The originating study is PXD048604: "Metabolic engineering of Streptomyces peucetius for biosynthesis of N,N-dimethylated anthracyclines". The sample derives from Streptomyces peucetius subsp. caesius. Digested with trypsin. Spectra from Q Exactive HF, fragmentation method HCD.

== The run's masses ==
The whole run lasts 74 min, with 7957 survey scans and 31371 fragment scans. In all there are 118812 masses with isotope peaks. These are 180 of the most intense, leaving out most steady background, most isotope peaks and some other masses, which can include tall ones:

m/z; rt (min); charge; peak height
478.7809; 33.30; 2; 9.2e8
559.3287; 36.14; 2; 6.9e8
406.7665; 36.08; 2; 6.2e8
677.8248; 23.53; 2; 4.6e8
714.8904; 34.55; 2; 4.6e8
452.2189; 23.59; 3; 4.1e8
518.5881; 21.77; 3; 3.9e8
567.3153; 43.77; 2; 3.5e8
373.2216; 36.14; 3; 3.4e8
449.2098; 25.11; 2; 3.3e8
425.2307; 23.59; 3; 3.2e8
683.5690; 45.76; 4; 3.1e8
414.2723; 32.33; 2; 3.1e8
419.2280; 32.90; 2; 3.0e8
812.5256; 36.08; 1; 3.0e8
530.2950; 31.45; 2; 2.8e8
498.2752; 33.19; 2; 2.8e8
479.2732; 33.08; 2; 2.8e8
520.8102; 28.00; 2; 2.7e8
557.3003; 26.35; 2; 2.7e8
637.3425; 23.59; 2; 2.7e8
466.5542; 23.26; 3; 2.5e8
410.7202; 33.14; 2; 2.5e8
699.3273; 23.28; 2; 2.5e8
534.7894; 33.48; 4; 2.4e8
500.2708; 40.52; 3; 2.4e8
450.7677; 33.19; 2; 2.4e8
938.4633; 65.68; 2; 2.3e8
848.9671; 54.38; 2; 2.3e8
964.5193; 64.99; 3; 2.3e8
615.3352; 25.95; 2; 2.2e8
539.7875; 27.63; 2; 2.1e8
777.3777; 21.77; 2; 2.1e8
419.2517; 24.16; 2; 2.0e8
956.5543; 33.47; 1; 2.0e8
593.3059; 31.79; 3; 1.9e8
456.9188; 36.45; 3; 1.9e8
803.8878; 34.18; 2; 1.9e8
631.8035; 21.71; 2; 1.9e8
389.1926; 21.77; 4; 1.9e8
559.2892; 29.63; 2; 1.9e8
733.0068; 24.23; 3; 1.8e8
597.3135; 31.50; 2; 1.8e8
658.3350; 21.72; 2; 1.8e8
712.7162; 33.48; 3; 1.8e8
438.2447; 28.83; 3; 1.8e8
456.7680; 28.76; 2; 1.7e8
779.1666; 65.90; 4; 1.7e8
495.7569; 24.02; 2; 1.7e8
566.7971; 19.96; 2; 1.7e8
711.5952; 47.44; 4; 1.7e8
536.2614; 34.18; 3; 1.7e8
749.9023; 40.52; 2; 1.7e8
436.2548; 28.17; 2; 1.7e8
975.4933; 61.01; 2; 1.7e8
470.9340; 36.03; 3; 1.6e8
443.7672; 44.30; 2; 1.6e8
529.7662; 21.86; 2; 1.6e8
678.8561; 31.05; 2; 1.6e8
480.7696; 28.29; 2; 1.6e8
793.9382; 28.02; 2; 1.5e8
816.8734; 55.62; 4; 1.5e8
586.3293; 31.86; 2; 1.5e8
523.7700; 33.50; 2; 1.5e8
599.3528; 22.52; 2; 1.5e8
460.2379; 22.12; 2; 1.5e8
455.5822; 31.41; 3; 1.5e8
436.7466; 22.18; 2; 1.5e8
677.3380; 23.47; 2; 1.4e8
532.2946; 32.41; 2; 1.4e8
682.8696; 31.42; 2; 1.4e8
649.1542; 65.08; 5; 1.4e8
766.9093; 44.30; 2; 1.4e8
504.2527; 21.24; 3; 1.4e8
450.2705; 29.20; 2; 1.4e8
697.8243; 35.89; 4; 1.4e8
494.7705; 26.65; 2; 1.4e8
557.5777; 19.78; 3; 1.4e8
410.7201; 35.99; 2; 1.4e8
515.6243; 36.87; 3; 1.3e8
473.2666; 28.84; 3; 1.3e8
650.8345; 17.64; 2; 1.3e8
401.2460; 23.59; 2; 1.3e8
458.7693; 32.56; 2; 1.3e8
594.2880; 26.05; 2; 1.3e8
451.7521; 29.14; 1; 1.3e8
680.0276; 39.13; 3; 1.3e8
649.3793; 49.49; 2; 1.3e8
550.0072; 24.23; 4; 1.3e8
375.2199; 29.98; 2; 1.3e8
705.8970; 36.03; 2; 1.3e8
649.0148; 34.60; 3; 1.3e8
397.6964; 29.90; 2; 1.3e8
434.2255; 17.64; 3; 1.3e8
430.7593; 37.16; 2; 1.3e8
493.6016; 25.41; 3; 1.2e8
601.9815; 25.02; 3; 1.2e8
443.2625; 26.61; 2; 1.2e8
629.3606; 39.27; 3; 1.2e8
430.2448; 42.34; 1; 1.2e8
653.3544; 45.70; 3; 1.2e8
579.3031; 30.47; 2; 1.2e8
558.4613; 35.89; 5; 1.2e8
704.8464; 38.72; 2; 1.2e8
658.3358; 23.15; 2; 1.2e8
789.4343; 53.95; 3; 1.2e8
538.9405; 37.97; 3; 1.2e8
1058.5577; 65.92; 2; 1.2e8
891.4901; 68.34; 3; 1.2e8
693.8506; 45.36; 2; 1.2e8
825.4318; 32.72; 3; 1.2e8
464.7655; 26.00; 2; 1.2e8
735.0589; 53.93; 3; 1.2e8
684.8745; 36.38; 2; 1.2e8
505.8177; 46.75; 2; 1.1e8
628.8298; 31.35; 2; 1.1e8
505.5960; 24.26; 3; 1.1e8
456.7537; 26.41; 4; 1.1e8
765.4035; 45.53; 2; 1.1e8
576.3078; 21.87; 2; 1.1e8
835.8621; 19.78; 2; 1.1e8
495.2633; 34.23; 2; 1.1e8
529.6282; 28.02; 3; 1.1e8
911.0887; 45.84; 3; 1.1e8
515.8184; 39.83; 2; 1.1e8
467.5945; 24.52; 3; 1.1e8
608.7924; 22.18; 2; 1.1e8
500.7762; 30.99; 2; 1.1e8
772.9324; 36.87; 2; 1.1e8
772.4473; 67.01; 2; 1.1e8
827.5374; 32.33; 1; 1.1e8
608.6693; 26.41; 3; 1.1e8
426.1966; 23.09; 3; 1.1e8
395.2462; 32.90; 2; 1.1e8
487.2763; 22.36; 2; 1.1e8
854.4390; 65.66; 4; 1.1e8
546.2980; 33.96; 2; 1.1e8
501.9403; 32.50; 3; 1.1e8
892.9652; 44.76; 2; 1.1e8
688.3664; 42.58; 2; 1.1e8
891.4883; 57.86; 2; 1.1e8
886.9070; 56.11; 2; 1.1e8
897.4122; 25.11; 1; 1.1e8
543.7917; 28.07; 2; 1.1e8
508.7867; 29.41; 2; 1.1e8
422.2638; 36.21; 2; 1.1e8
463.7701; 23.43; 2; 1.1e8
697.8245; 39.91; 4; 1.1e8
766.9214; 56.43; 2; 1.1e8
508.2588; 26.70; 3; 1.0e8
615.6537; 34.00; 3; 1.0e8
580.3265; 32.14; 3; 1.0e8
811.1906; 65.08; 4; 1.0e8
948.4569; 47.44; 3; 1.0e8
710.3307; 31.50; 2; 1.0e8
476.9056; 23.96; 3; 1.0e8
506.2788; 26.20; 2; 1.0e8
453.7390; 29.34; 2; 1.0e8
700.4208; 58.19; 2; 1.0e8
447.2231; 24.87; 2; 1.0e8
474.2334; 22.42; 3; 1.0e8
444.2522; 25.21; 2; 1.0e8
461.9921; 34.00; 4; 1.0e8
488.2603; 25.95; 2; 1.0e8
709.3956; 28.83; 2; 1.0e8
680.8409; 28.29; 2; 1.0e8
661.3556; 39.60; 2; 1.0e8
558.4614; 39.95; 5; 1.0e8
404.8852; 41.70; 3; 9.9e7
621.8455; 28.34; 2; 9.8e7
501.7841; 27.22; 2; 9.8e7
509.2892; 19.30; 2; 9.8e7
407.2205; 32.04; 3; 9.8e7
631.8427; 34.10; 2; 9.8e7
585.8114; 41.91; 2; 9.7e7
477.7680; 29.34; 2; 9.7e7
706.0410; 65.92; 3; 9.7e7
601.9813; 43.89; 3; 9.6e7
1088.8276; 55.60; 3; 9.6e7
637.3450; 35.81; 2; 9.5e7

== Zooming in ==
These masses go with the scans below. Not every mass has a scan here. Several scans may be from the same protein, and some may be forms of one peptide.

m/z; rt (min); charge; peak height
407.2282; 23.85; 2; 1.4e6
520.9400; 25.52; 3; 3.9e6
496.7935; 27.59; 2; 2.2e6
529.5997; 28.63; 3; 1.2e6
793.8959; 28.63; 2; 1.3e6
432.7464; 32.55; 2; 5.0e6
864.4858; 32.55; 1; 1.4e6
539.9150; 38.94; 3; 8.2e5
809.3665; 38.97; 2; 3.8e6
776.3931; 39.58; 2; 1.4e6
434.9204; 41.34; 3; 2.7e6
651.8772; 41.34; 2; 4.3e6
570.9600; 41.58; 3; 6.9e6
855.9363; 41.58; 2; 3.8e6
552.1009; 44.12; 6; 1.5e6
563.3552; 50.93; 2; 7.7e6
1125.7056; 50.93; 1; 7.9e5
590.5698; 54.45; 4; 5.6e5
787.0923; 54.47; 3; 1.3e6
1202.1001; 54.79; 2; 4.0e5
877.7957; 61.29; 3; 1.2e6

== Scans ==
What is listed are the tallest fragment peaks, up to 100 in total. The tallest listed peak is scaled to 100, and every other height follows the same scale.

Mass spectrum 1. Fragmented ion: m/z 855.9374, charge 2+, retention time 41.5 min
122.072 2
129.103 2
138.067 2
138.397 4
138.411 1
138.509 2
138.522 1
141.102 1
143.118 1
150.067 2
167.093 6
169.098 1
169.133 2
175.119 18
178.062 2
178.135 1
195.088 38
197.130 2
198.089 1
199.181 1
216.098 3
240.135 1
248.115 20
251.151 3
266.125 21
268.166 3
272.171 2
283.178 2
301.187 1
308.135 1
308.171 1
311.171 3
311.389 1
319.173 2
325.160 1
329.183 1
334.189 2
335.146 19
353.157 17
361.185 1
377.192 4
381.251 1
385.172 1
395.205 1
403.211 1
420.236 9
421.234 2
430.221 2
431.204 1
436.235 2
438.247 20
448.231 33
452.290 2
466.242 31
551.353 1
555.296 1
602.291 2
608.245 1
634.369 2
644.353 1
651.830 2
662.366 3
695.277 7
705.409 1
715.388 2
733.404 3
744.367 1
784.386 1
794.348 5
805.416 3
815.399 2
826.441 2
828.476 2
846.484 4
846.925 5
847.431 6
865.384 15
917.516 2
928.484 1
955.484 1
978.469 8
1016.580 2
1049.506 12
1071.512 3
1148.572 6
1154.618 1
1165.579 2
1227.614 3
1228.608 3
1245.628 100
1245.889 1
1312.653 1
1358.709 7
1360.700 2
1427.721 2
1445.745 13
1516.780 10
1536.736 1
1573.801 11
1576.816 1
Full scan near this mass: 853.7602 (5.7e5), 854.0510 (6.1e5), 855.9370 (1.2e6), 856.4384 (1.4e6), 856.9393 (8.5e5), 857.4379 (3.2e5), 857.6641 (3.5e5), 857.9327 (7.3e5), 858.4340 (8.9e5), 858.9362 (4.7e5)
Peak annotations: a2 167.09; internal PV-CO 169.13; y1 175.12; b2 195.09; internal PV 197.13; internal GAS-H2O 198.09; internal GAS 216.10; b3-H2O 248.12; b3 266.13; internal PVA 268.17; a4 325.16; internal GASL 329.18; b4-H2O 335.15; b4 353.16; y3 361.19; internal LPVA 381.25; a5 438.25; b5-H2O 448.23; internal PVAIA 452.29; b5 466.24; internal PVAIAV 551.35; y5 608.25; a7 634.37; b7-H2O 644.35; b7 662.37; y6 695.28; a8 705.41; b8-H2O 715.39; b8 733.40; y7 794.35; b9-H2O 828.48; b9 846.48; precursor-H2O 2+ 846.93; precursor-H2O 2+ M+1 847.43; y8 865.38; b10 917.52; y9 978.47; y10 1049.51; y11 1148.57; y12-H2O 1227.61; y12-NH3 1228.61; y12 1245.63; y13 1358.71; y14-H2O 1427.72; y14 1445.75; y15 1516.78; b16 1536.74; y16 1573.80
Interpretation: HGASLPVAIAVSC[+57.0215]SADR - 99%
Source protein: Fumarate hydratase class I (OGH68_23660, A0ABY6IAZ1)

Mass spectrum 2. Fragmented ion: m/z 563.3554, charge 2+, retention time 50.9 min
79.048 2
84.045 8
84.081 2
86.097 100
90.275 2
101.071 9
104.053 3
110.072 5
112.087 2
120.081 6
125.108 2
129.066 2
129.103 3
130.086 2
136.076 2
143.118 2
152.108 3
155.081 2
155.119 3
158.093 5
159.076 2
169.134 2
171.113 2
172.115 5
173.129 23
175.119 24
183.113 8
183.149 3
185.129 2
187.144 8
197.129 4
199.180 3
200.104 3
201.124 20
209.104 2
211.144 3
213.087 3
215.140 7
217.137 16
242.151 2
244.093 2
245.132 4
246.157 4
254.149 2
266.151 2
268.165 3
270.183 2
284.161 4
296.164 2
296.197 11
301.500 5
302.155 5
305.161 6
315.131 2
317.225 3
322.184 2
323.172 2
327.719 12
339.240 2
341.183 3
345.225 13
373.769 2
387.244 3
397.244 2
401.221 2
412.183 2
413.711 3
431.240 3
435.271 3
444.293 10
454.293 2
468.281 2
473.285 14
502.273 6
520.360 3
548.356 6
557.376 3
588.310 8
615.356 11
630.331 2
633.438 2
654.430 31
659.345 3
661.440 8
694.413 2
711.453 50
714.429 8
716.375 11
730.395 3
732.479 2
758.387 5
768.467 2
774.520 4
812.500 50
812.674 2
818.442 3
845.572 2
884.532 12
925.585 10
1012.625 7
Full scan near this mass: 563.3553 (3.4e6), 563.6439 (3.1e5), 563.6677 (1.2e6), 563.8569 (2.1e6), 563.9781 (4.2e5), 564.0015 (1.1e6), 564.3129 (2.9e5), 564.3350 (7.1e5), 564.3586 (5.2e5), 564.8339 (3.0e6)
Peak annotations: Imm-L/I 86.10; Imm-R-NH3 112.09; internal VA-CO 143.12; internal GP 155.08; y1-NH3 158.09; internal TG 159.08; internal VA 171.11; a2 173.13; y1 175.12; b2-H2O 183.11; internal PL-CO 183.15; internal LT-CO 187.14; internal LT-H2O 197.13; b2 201.12; internal PL 211.14; internal LT 215.14; y2 246.16; internal GPL 268.17; internal VVA 270.18; b3-H2O 296.20; y6 2+ 327.72; y3 345.23; b4-H2O 397.24; y4 444.29; y9-H2O 2+ 454.29; y5 557.38; y6 654.43; y7 711.45; y8 812.50; y9 925.59; y10 1012.63
Interpretation: LSLTGPLVVAR - 99%
Source protein: Fumarate hydratase class I (OGH68_23660, A0ABY6IAZ1)

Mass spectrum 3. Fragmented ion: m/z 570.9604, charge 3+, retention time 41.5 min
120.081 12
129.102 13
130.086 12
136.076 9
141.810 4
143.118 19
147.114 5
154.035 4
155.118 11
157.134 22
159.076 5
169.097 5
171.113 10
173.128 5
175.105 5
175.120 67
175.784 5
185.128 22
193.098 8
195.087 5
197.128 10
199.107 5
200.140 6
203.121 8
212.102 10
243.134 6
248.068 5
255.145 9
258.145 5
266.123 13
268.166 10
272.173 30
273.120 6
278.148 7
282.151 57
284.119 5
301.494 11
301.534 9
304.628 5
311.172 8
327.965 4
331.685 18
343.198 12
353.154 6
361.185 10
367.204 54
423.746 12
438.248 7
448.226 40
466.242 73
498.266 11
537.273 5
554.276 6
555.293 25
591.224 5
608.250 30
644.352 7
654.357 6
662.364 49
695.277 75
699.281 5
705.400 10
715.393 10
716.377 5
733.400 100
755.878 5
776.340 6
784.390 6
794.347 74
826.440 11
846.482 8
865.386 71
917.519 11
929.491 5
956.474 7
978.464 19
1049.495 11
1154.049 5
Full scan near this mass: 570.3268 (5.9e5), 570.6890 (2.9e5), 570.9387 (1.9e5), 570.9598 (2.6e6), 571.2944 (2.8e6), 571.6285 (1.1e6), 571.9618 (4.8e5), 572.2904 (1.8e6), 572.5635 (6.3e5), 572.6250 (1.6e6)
The same neutral mass as scan 1, at another charge and at about the same time. Shared peaks include scan 1's y1, y3, y5, y6, y7, y8, y9 and y10.
Peak annotations: internal VA-CO 143.12; internal AI-CO 157.13; internal AS 159.08; internal VA 171.11; y1 175.12; internal AI 185.13; b2 195.09; internal PV 197.13; internal SC[+57.0215] 248.07; internal AVS 258.15; b3 266.12; internal PVA 268.17; y2-NH3 273.12; b6 2+ 282.15; y5 2+ 304.63; b7 2+ 331.69; b4 353.15; y3 361.19; b8 2+ 367.20; b9 2+ 423.75; a5 438.25; b5-H2O 448.23; b5 466.24; y5-NH3 591.22; y5 608.25; b7-H2O 644.35; b7 662.36; y6 695.28; a8 705.40; b8-H2O 715.39; b8 733.40; y7-H2O 776.34; y7 794.35; b9 846.48; y8 865.39; b10 917.52; y9 978.46; y10 1049.50
Interpretation: HGASLPVAIAVSC[+57.0215]SADR - 99%
Source protein: Fumarate hydratase class I (OGH68_23660, A0ABY6IAZ1)

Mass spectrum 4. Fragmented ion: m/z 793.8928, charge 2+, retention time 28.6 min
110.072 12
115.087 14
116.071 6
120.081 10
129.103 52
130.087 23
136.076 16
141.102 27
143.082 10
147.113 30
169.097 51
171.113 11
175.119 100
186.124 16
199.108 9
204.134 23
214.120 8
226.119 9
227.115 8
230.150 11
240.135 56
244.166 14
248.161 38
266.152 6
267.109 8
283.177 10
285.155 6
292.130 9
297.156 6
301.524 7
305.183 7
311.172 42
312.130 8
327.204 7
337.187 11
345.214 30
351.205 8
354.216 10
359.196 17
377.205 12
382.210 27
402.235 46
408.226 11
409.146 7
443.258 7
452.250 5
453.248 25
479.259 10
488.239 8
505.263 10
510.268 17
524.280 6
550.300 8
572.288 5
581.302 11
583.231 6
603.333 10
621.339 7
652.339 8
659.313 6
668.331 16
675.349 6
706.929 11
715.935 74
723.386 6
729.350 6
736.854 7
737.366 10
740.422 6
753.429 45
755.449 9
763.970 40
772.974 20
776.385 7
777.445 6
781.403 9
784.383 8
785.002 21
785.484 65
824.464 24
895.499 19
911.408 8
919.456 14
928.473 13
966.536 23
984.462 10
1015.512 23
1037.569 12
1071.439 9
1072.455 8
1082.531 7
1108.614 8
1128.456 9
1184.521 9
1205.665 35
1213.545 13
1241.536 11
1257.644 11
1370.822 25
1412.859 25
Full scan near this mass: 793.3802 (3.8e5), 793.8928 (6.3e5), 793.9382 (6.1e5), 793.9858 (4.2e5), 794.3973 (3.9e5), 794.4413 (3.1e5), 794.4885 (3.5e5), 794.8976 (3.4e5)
Peak annotations: Imm-F 120.08; y1-H2O 129.10; y1-NH3 130.09; Imm-Y 136.08; y1 147.11; y2-H2O 230.15; y2 248.16; b5-H2O 312.13; y3-H2O 359.20; y3 377.21; y4-NH3 488.24; y4 505.26; b7 572.29; b8 659.31; y5 668.33; y6 781.40; b10 919.46; y7 928.47; y8 1015.51; b11 1082.53; y10 1257.64
Interpretation: GGGSANKSFLYQETK - 99%
Source protein: Fumarate hydratase class I (OGH68_23660, A0ABY6IAZ1)
Probably co-isolated: AAAPAPAAAAAPAAAQAPK (2+, m/z 793.94): b2 143.08; b3 214.12; y2 244.17; b4 311.17; b5 382.21; b6 479.26; b7 550.30; b8 621.34; y8 753.43; y9 824.46; y10 895.50; y11 966.54; y12 1037.57; y13 1108.61; y14 1205.67

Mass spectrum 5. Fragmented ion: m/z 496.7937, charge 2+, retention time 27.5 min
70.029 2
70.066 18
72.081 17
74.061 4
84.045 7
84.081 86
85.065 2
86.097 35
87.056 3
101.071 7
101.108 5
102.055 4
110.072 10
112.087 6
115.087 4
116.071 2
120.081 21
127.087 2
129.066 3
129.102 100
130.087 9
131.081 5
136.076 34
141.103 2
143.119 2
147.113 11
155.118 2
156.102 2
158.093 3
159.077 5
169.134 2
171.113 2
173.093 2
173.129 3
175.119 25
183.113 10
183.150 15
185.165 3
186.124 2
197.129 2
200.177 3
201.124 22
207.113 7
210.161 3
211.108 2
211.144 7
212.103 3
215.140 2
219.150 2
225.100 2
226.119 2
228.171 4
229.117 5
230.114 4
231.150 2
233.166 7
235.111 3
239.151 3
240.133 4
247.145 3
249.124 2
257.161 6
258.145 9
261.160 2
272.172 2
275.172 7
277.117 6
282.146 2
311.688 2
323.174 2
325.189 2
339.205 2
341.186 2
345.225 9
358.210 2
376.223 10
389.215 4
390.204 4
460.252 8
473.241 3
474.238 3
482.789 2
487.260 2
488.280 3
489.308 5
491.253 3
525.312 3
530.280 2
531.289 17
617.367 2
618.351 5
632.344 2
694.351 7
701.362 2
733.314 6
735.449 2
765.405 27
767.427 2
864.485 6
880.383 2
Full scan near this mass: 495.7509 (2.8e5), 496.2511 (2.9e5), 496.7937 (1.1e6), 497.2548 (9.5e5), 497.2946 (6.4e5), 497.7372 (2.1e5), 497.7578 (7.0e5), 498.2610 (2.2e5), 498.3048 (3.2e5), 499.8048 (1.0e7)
Peak annotations: Imm-V 72.08; Imm-T 74.06; Imm-E-H2O 84.05; Imm-K-NH3 84.08; Imm-L/I 86.10; Imm-Q 101.07; a1 101.11; Imm-E 102.06; Imm-F 120.08; y1-H2O 129.10; y1-NH3 130.09; y1 147.11; a2 200.18; b2-H2O 210.16; b2-NH3 211.14; b2 228.17; y2-H2O 257.16; y2-NH3 258.15; y2 275.17; b3-NH3 358.21; y3 376.22; internal FEL 390.20; b4-NH3 487.26; precursor-NH3 2+ 488.28; y4 489.31; internal FELT 491.25; b5 617.37; y5 618.35; y6 765.41; y7 864.49
Interpretation: KVFELTQK - 99%
Source protein: Fumarate hydratase class I (OGH68_23660, A0ABY6IAZ1)

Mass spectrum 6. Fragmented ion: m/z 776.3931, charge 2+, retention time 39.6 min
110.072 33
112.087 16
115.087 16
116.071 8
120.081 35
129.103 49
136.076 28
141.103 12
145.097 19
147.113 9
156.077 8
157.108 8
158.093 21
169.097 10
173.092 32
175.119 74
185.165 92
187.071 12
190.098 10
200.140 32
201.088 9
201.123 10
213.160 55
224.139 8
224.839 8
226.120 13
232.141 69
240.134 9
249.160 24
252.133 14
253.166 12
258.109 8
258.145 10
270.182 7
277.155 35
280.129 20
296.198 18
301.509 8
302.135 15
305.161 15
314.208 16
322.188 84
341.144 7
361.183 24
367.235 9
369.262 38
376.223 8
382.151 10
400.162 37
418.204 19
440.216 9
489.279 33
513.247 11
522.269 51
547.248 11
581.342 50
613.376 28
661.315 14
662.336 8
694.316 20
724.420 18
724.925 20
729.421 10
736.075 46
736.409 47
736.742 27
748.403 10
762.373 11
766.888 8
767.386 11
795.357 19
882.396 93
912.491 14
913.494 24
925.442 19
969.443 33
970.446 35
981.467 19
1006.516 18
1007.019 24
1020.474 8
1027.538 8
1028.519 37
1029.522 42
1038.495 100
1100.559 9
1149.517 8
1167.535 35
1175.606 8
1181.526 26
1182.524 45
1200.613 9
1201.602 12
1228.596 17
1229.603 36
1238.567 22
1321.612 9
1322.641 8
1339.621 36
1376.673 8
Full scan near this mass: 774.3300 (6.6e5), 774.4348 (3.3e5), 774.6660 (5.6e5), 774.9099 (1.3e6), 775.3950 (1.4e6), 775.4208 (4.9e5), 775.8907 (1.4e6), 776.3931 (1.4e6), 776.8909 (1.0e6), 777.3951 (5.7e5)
Peak annotations: Imm-R-NH3 112.09; Imm-F 120.08; y1-H2O 157.11; y1-NH3 158.09; y1 175.12; a2 185.17; b2 213.16; y2 232.14; internal AEG 258.11; b3-H2O 296.20; internal TAE 302.14; b3 314.21; b4-H2O 367.24; y4 418.20; y5 547.25; y6 694.32; precursor-H2O 2+ 767.39; y7 795.36; y8 882.40; y9 981.47; y10-H2O 1020.47; y10 1038.50; y11-H2O 1149.52; y11 1167.54; y12 1238.57; y13-H2O 1321.61; y13 1339.62
Interpretation: LVTAEGVSTFEADGR - 90%
Source protein: Fumarate hydratase class I (OGH68_23660, A0ABY6IAZ1)

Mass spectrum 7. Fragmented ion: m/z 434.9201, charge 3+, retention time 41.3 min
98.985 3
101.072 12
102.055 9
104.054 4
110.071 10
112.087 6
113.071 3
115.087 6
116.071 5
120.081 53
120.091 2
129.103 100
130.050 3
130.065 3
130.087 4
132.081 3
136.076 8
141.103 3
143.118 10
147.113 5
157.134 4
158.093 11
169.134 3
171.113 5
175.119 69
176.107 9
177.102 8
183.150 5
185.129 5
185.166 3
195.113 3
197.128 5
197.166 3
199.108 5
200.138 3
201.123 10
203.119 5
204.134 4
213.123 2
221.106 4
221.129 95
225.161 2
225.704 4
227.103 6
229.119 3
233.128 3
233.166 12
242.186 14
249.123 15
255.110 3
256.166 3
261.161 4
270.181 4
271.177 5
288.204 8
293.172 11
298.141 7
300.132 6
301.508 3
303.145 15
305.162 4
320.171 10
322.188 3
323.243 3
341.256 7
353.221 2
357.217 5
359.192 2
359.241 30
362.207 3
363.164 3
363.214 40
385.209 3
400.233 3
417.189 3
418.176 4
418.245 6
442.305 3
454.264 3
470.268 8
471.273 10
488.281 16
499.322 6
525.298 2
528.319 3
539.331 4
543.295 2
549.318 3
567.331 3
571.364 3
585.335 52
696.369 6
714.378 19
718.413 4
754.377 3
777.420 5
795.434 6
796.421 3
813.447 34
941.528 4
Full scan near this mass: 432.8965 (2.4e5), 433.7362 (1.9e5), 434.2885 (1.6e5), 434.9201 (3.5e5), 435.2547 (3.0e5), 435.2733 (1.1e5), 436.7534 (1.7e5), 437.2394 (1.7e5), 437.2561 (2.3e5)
Peak annotations: Imm-E 102.06; Imm-R-NH3 112.09; Imm-F 120.08; internal AL-CO 157.13; y1-NH3 158.09; y1 175.12; internal AL 185.13; internal EP-CO 199.11; internal VE-CO 201.12; a2 221.13; internal EP 227.10; internal VE 229.12; internal FL-CO 233.17; internal LK 242.19; b2 249.12; internal FL 261.16; y2-NH3 271.18; y2 288.20; y5 2+ 293.17; internal PEA 298.14; internal LKV 341.26; y3 359.24; b3 362.21; internal KVEP 454.26; y4-H2O 470.27; y8 2+ 471.27; y4 488.28; y5-H2O 567.33; b5-H2O 571.36; y5 585.34; y6-H2O 696.37; y6 714.38; b6 718.41; y7-H2O 795.43; y7-NH3 796.42; y7 813.45
Interpretation: TFLKVEPEALR - 99%
Source protein: Fumarate hydratase class I (OGH68_23660, A0ABY6IAZ1)

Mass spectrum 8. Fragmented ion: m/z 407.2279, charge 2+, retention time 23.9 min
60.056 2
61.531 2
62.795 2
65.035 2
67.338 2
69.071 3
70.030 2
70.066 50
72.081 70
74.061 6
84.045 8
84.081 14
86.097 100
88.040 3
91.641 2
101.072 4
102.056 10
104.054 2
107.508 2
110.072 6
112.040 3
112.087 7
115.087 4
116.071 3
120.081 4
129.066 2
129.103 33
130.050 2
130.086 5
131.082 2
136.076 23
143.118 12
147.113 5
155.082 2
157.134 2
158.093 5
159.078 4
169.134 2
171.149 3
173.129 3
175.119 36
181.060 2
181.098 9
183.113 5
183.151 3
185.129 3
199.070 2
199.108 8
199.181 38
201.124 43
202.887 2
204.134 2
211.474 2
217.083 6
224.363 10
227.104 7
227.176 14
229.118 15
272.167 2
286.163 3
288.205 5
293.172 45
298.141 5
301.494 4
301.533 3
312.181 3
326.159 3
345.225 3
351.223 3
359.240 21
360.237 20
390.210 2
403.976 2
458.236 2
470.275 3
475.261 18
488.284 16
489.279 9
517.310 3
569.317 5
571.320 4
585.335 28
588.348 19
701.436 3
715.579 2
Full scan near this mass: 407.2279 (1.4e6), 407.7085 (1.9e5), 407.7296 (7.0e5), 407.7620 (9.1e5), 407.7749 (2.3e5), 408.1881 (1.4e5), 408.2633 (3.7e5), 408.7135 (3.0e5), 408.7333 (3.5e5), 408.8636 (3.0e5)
Against scan 7, this peptide measures about 489.30 Da lighter. Recurring here: scan 7's y1, y2, y3, y4, y5 and y5 2+. Shifted by that mass: scan 7's b6 to 229.12 (b2 here).
Peak annotations: Imm-P 70.07; Imm-V 72.08; Imm-E-H2O 84.05; Imm-L/I 86.10; Imm-E 102.06; Imm-R-NH3 112.09; internal AL-CO 157.13; y1-NH3 158.09; y1 175.12; internal AL 185.13; internal EP-CO 199.11; a2 201.12; internal EP 227.10; b2 229.12; y2 288.21; y5 2+ 293.17; internal PEA 298.14; y3 359.24; y4-H2O 470.28; y4 488.28; y5 585.34
Interpretation: VEPEALR - 75%; or none of these - 25%
Source protein: Fumarate hydratase class I (OGH68_23660, A0ABY6IAZ1), if the peptide is right

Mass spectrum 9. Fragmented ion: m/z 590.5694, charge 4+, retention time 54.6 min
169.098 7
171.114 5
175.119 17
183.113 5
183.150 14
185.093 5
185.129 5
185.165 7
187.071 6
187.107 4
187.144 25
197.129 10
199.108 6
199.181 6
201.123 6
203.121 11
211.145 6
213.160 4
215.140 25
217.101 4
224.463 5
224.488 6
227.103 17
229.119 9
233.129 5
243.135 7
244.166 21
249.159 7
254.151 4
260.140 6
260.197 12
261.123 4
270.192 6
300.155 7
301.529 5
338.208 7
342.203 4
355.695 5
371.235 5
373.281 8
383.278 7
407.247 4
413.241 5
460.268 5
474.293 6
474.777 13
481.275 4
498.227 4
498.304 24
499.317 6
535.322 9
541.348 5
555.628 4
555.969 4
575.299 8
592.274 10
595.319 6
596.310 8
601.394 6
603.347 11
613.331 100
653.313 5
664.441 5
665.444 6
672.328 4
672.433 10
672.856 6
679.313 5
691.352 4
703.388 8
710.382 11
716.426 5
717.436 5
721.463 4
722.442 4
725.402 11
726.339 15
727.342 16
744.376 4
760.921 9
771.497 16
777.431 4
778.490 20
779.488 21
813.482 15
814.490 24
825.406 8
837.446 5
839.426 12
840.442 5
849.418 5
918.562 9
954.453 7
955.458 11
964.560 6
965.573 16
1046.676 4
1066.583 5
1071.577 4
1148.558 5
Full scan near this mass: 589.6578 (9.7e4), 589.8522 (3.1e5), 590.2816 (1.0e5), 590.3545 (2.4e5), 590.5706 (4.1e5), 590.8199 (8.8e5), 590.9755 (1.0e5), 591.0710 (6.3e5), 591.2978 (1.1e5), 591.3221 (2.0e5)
Peak annotations: y3 2+ 187.14; y2 260.20; b2 270.19; internal ALD 300.16; internal IID 342.20; b6 2+ 355.70; y3 373.28; b3 383.28; internal ALDL 413.24; b4-NH3 481.28; b4 498.30; b5-H2O 595.32; b5-NH3 596.31; y5 601.39; b5 613.33; y6 672.43; b6 710.38; y13 2+ 725.40; y14 2+ 760.92; y7 771.50; b7 839.43; y8 918.56
Interpretation: RIIDDPEASSNDKFVALDLLK - 99%
Source protein: Fumarate hydratase class I (OGH68_23660, A0ABY6IAZ1)
Probably co-isolated: ERPDLDVEPLEVLSR (3+, m/z 589.65): y1 175.12; b4 498.23; y5 603.35; y6 716.43; b6 726.34; y7 813.48; b7 825.41; b8 954.45

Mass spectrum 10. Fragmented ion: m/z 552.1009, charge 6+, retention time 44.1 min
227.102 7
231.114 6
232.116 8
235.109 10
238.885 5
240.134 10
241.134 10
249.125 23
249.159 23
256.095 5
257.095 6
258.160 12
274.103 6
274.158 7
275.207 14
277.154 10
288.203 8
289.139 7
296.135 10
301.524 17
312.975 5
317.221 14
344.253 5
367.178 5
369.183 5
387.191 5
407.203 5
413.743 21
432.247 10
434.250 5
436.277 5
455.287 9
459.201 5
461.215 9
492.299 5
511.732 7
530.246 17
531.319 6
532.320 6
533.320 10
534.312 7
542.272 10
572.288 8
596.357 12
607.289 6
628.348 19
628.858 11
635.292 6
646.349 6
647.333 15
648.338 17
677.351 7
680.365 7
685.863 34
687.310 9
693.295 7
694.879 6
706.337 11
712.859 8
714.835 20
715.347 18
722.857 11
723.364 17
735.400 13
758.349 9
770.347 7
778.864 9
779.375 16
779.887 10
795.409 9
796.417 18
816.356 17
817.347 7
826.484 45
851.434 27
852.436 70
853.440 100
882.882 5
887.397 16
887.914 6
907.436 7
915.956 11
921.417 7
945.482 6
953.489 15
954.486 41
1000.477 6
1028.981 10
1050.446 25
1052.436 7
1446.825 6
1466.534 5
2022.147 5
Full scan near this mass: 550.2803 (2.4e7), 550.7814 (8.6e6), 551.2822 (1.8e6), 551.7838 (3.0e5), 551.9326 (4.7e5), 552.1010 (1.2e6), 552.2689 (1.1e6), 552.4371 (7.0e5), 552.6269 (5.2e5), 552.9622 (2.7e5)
Peak annotations: b2 235.11; y2 275.21; b8 2+ 461.22; b5 530.25; b6 693.30; y19 3+ 715.35; y12 2+ 722.86; y12 2+ M+1 723.36; b14-H2O 2+ 758.35; y16-NH3 2+ 907.44; y16 2+ 915.96; b8 921.42; b19 2+ 1028.98; b9 1050.45
Interpretation: YASAHYLDELPSEGSELGHGFRDEELEKK via the M+1 peak - 90%
Source protein: Fumarate hydratase class I (OGH68_23660, A0ABY6IAZ1)

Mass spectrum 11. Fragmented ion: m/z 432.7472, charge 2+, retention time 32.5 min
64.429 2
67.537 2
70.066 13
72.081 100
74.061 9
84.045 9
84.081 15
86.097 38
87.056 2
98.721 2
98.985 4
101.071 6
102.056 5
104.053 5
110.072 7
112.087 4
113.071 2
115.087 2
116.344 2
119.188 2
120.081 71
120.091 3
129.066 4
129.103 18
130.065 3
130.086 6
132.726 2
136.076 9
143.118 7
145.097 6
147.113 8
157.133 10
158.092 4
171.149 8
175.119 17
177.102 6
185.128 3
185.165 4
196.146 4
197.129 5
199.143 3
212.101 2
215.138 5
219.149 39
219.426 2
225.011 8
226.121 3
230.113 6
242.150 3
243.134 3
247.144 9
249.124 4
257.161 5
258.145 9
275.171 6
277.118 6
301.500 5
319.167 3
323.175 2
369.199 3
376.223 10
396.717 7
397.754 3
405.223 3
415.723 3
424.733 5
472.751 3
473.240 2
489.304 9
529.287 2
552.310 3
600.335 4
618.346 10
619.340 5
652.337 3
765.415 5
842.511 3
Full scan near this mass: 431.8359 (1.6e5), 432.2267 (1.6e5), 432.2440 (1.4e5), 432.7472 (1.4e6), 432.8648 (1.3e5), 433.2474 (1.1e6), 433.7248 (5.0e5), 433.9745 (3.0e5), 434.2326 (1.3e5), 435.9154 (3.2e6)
Against scan 5, the neutral mass is about 128.09 Da lighter. Shared peaks include that scan's y1, y2, y3, y4, y5 and y6.
Peak annotations: Imm-V 72.08; Imm-T 74.06; Imm-E-H2O 84.05; Imm-K-NH3 84.08; Imm-L/I 86.10; Imm-Q 101.07; Imm-E 102.06; Imm-F 120.08; y1-H2O 129.10; y1-NH3 130.09; y1 147.11; internal LT-H2O 197.13; internal TQ-H2O 212.10; internal LT 215.14; a2 219.15; internal TQ 230.11; internal EL 243.13; b2 247.14; internal FE-CO 249.12; y2-H2O 257.16; y2-NH3 258.15; y2 275.17; internal FE 277.12; y3 376.22; y4 489.30; y5-H2O 600.34; y5 618.35; y6 765.42
Interpretation: VFELTQK - 99%
Source protein: Fumarate hydratase class I (OGH68_23660, A0ABY6IAZ1)

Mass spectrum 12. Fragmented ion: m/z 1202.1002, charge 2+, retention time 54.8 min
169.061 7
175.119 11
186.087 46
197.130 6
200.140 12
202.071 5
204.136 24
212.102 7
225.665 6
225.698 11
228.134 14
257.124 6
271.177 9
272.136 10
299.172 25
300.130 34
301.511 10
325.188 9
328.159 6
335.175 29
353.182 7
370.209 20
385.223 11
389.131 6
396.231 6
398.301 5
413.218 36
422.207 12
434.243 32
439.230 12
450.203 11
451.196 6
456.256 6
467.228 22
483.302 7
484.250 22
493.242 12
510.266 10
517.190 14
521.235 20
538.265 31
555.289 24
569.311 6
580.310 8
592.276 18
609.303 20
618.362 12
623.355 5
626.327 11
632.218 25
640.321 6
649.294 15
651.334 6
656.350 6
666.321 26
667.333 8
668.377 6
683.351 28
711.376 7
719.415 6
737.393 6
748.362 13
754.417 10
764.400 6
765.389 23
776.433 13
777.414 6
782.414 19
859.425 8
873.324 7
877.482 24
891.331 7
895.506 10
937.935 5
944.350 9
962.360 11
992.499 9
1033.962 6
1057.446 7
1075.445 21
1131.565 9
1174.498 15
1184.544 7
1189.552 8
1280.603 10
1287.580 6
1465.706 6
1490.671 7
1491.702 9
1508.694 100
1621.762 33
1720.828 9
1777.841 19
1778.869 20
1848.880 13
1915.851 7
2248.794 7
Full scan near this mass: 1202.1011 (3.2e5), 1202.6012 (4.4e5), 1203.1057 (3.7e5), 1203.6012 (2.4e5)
Peak annotations: b2-NH3 169.06; b2 186.09; internal NI-CO 200.14; y2 204.14; internal NI 228.13; a3 272.14; internal ANI 299.17; b3 300.13; y3 335.18; internal ANIA 370.21; a4 385.22; internal PMC[+57.0215] 389.13; b4 413.22; y4 434.24; a5 456.26; b5-NH3 467.23; b5 484.25; internal PMC[+57.0215]Q 517.19; b6-NH3 538.27; b6 555.29; b7-NH3 609.30; y6 618.36; b7 626.33; internal PMC[+57.0215]QD 632.22; b8-NH3 666.32; b8 683.35; y7 719.42; a9 754.42; b9-H2O 764.40; b9-NH3 765.39; y8 776.43; b9 782.41; y9 877.48; b10 895.51; y10 992.50; y12 1280.60; y14-H2O 1490.67; y14 1508.69; y15 1621.76; y16 1720.83; y17 1777.84; y18 1848.88
Interpretation: NANIAAAGVLPMC[+57.0215]QDTGTAIVMGK - 99%
Source protein: Fumarate hydratase class I (OGH68_23660, A0ABY6IAZ1)

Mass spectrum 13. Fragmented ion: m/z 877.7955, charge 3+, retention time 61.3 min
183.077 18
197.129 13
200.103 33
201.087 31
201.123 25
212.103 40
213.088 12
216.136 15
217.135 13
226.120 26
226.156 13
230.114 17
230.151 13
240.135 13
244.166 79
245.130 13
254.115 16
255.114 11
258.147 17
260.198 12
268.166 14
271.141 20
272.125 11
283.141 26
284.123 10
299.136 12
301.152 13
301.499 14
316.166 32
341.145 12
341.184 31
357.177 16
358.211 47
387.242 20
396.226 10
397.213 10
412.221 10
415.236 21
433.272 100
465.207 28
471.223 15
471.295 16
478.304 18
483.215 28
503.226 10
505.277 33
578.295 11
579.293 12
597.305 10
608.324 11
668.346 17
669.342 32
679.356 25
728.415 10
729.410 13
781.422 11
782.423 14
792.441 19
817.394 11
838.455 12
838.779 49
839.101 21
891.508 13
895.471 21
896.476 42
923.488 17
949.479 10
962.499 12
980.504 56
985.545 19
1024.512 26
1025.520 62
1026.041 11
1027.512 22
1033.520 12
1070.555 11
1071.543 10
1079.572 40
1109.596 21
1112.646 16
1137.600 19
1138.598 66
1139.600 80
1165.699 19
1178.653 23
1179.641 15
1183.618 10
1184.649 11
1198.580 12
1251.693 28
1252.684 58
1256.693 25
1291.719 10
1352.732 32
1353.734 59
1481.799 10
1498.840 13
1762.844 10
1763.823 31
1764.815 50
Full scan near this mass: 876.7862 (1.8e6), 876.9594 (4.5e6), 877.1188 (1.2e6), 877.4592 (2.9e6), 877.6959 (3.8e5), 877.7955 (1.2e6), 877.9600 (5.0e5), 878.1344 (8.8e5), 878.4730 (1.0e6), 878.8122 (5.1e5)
Peak annotations: b2 201.12; a3 230.15; b3-H2O 240.14; b3 258.15; y2 260.20; b4-H2O 341.18; b5-H2O 412.22; y4 478.30; y15-H2O 2+ 729.41; y9 923.49; y10-H2O 962.50; y10 980.50; y19 2+ 985.55; y11 1079.57; y12 1178.65; y13 1291.72
Interpretation: SLGTAAC[+57.0215]PPYHLAIVVGGTSAEFALK via the M+1 peak - 90%
Source protein: Fumarate hydratase class I (OGH68_23660, A0ABY6IAZ1)

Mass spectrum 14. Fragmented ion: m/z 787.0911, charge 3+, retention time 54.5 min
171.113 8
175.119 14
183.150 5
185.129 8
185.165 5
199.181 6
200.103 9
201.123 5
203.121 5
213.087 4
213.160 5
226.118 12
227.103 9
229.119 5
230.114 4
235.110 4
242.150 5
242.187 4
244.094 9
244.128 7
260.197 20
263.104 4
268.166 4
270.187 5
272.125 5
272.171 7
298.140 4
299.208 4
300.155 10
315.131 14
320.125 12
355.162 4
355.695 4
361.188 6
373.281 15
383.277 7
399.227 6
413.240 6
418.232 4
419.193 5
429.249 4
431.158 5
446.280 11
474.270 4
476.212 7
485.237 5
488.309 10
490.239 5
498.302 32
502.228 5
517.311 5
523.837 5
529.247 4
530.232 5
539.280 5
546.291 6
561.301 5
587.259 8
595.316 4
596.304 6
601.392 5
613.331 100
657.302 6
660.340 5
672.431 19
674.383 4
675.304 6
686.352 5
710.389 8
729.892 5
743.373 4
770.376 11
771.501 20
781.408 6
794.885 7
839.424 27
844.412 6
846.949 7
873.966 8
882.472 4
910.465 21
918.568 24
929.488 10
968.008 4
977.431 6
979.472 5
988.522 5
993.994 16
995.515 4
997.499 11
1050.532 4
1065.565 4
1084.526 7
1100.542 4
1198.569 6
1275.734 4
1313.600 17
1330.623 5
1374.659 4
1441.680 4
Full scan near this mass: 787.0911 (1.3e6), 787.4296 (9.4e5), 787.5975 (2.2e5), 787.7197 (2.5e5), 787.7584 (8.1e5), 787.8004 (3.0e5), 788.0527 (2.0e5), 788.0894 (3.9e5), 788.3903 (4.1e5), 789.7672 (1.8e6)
The same neutral mass as scan 9, at another charge and at about the same time. Shared peaks include scan 9's b6 2+, b7, y2, y3, y5, y6, y7 and y8.
Peak annotations: internal VA 171.11; internal AL 185.13; internal ID-CO 201.12; internal DP 213.09; internal PE 227.10; internal ID 229.12; y2-H2O 242.19; internal DK 244.13; y2 260.20; internal PEA 298.14; internal ALD 300.16; b6 2+ 355.70; y3 373.28; b3 383.28; internal VALD 399.23; internal ALDL 413.24; internal KFVA 446.28; y4 488.31; b4 498.30; y9 2+ 523.84; b5-H2O 595.32; b5-NH3 596.30; y5 601.39; b5 613.33; b12 2+ 657.30; y6 672.43; b6 710.39; y7 771.50; precursor-NH3 3+ 781.41; b14 2+ 794.89; b7 839.42; b15 2+ 844.41; y16 2+ 873.97; a8 882.47; b8 910.47; y8 918.57; b18 2+ 993.99; b9 997.50; b19 2+ 1050.53; b10 1084.53; b11 1198.57; y11 1275.73; b12 1313.60; b13 1441.68
Interpretation: RIIDDPEASSNDKFVALDLLK - 99%
Source protein: Fumarate hydratase class I (OGH68_23660, A0ABY6IAZ1)

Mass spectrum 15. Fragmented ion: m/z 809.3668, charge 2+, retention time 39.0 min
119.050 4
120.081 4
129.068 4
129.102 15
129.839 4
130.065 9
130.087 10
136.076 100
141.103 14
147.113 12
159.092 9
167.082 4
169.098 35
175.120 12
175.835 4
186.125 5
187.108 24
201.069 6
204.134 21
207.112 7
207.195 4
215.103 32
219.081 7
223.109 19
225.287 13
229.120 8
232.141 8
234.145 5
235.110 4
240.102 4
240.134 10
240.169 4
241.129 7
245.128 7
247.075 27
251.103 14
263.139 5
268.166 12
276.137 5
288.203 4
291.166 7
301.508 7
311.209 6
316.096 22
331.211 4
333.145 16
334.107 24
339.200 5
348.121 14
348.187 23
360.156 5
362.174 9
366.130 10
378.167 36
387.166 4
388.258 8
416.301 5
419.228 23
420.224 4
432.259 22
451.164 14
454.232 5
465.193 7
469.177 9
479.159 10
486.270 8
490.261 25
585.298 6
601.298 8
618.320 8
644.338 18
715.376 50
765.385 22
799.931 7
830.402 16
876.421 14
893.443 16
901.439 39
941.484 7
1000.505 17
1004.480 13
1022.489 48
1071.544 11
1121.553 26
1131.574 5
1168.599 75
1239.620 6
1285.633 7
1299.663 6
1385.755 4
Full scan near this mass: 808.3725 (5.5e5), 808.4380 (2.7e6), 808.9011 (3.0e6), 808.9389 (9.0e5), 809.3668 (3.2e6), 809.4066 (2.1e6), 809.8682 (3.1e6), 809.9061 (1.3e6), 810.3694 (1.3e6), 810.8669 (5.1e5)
Peak annotations: Imm-F 120.08; y1-H2O 129.10; y1-NH3 130.09; Imm-Y 136.08; y1 147.11; a2 219.08; y2 234.15; b2 247.08; y3 291.17; b3-H2O 316.10; b3 334.11; internal DSY-H2O 348.12; y4 348.19; internal DSY 366.13; y5 419.23; b4-H2O 479.16; y6 490.26; y7-NH3 601.30; y7 618.32; y8 765.39; y9-NH3 876.42; y9 893.44; y10-H2O 1004.48; y10 1022.49; y11 1121.55
Interpretation: MDSYVEQFQAAGGSK - 99%
Source protein: Fumarate hydratase class I (OGH68_23660, A0ABY6IAZ1)

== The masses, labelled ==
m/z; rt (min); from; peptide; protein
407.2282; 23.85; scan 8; VEPEALR (uncertain); Fumarate hydratase class I (A0ABY6IAZ1), if the peptide is right
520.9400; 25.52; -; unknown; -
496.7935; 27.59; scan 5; KVFELTQK; Fumarate hydratase class I (A0ABY6IAZ1)
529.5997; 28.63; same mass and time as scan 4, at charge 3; GGGSANKSFLYQETK; Fumarate hydratase class I (A0ABY6IAZ1)
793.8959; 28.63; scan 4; GGGSANKSFLYQETK; Fumarate hydratase class I (A0ABY6IAZ1)
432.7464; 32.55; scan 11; VFELTQK; Fumarate hydratase class I (A0ABY6IAZ1)
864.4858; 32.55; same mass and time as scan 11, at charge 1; VFELTQK; Fumarate hydratase class I (A0ABY6IAZ1)
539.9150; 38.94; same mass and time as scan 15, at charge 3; MDSYVEQFQAAGGSK; Fumarate hydratase class I (A0ABY6IAZ1)
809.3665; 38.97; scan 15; MDSYVEQFQAAGGSK; Fumarate hydratase class I (A0ABY6IAZ1)
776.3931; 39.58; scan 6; LVTAEGVSTFEADGR; Fumarate hydratase class I (A0ABY6IAZ1)
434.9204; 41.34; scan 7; TFLKVEPEALR; Fumarate hydratase class I (A0ABY6IAZ1)
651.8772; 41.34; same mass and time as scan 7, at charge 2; TFLKVEPEALR; Fumarate hydratase class I (A0ABY6IAZ1)
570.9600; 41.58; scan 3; HGASLPVAIAVSC[+57.0215]SADR; Fumarate hydratase class I (A0ABY6IAZ1)
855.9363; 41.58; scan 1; HGASLPVAIAVSC[+57.0215]SADR; Fumarate hydratase class I (A0ABY6IAZ1)
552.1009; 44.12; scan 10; YASAHYLDELPSEGSELGHGFRDEELEKK via the M+1 peak; Fumarate hydratase class I (A0ABY6IAZ1)
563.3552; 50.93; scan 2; LSLTGPLVVAR; Fumarate hydratase class I (A0ABY6IAZ1)
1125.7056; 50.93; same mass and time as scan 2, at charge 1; LSLTGPLVVAR; Fumarate hydratase class I (A0ABY6IAZ1)
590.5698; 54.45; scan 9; RIIDDPEASSNDKFVALDLLK; Fumarate hydratase class I (A0ABY6IAZ1)
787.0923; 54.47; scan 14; RIIDDPEASSNDKFVALDLLK; Fumarate hydratase class I (A0ABY6IAZ1)
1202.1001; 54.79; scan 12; NANIAAAGVLPMC[+57.0215]QDTGTAIVMGK; Fumarate hydratase class I (A0ABY6IAZ1)
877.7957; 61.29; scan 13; SLGTAAC[+57.0215]PPYHLAIVVGGTSAEFALK via the M+1 peak; Fumarate hydratase class I (A0ABY6IAZ1)

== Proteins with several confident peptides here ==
- Scans 1, 2, 3, 4, 5, 6, 7, 9, 10, 11, 12, 13, 14 and 15: 12 peptides of Fumarate hydratase class I (OGH68_23660, A0ABY6IAZ1). These scans cover residues 21-46, 70-114, 184-198, 216-241, 245-280, 304-320, 383-393 and 444-458 of its 555 residues. Scan 8 may belong here too.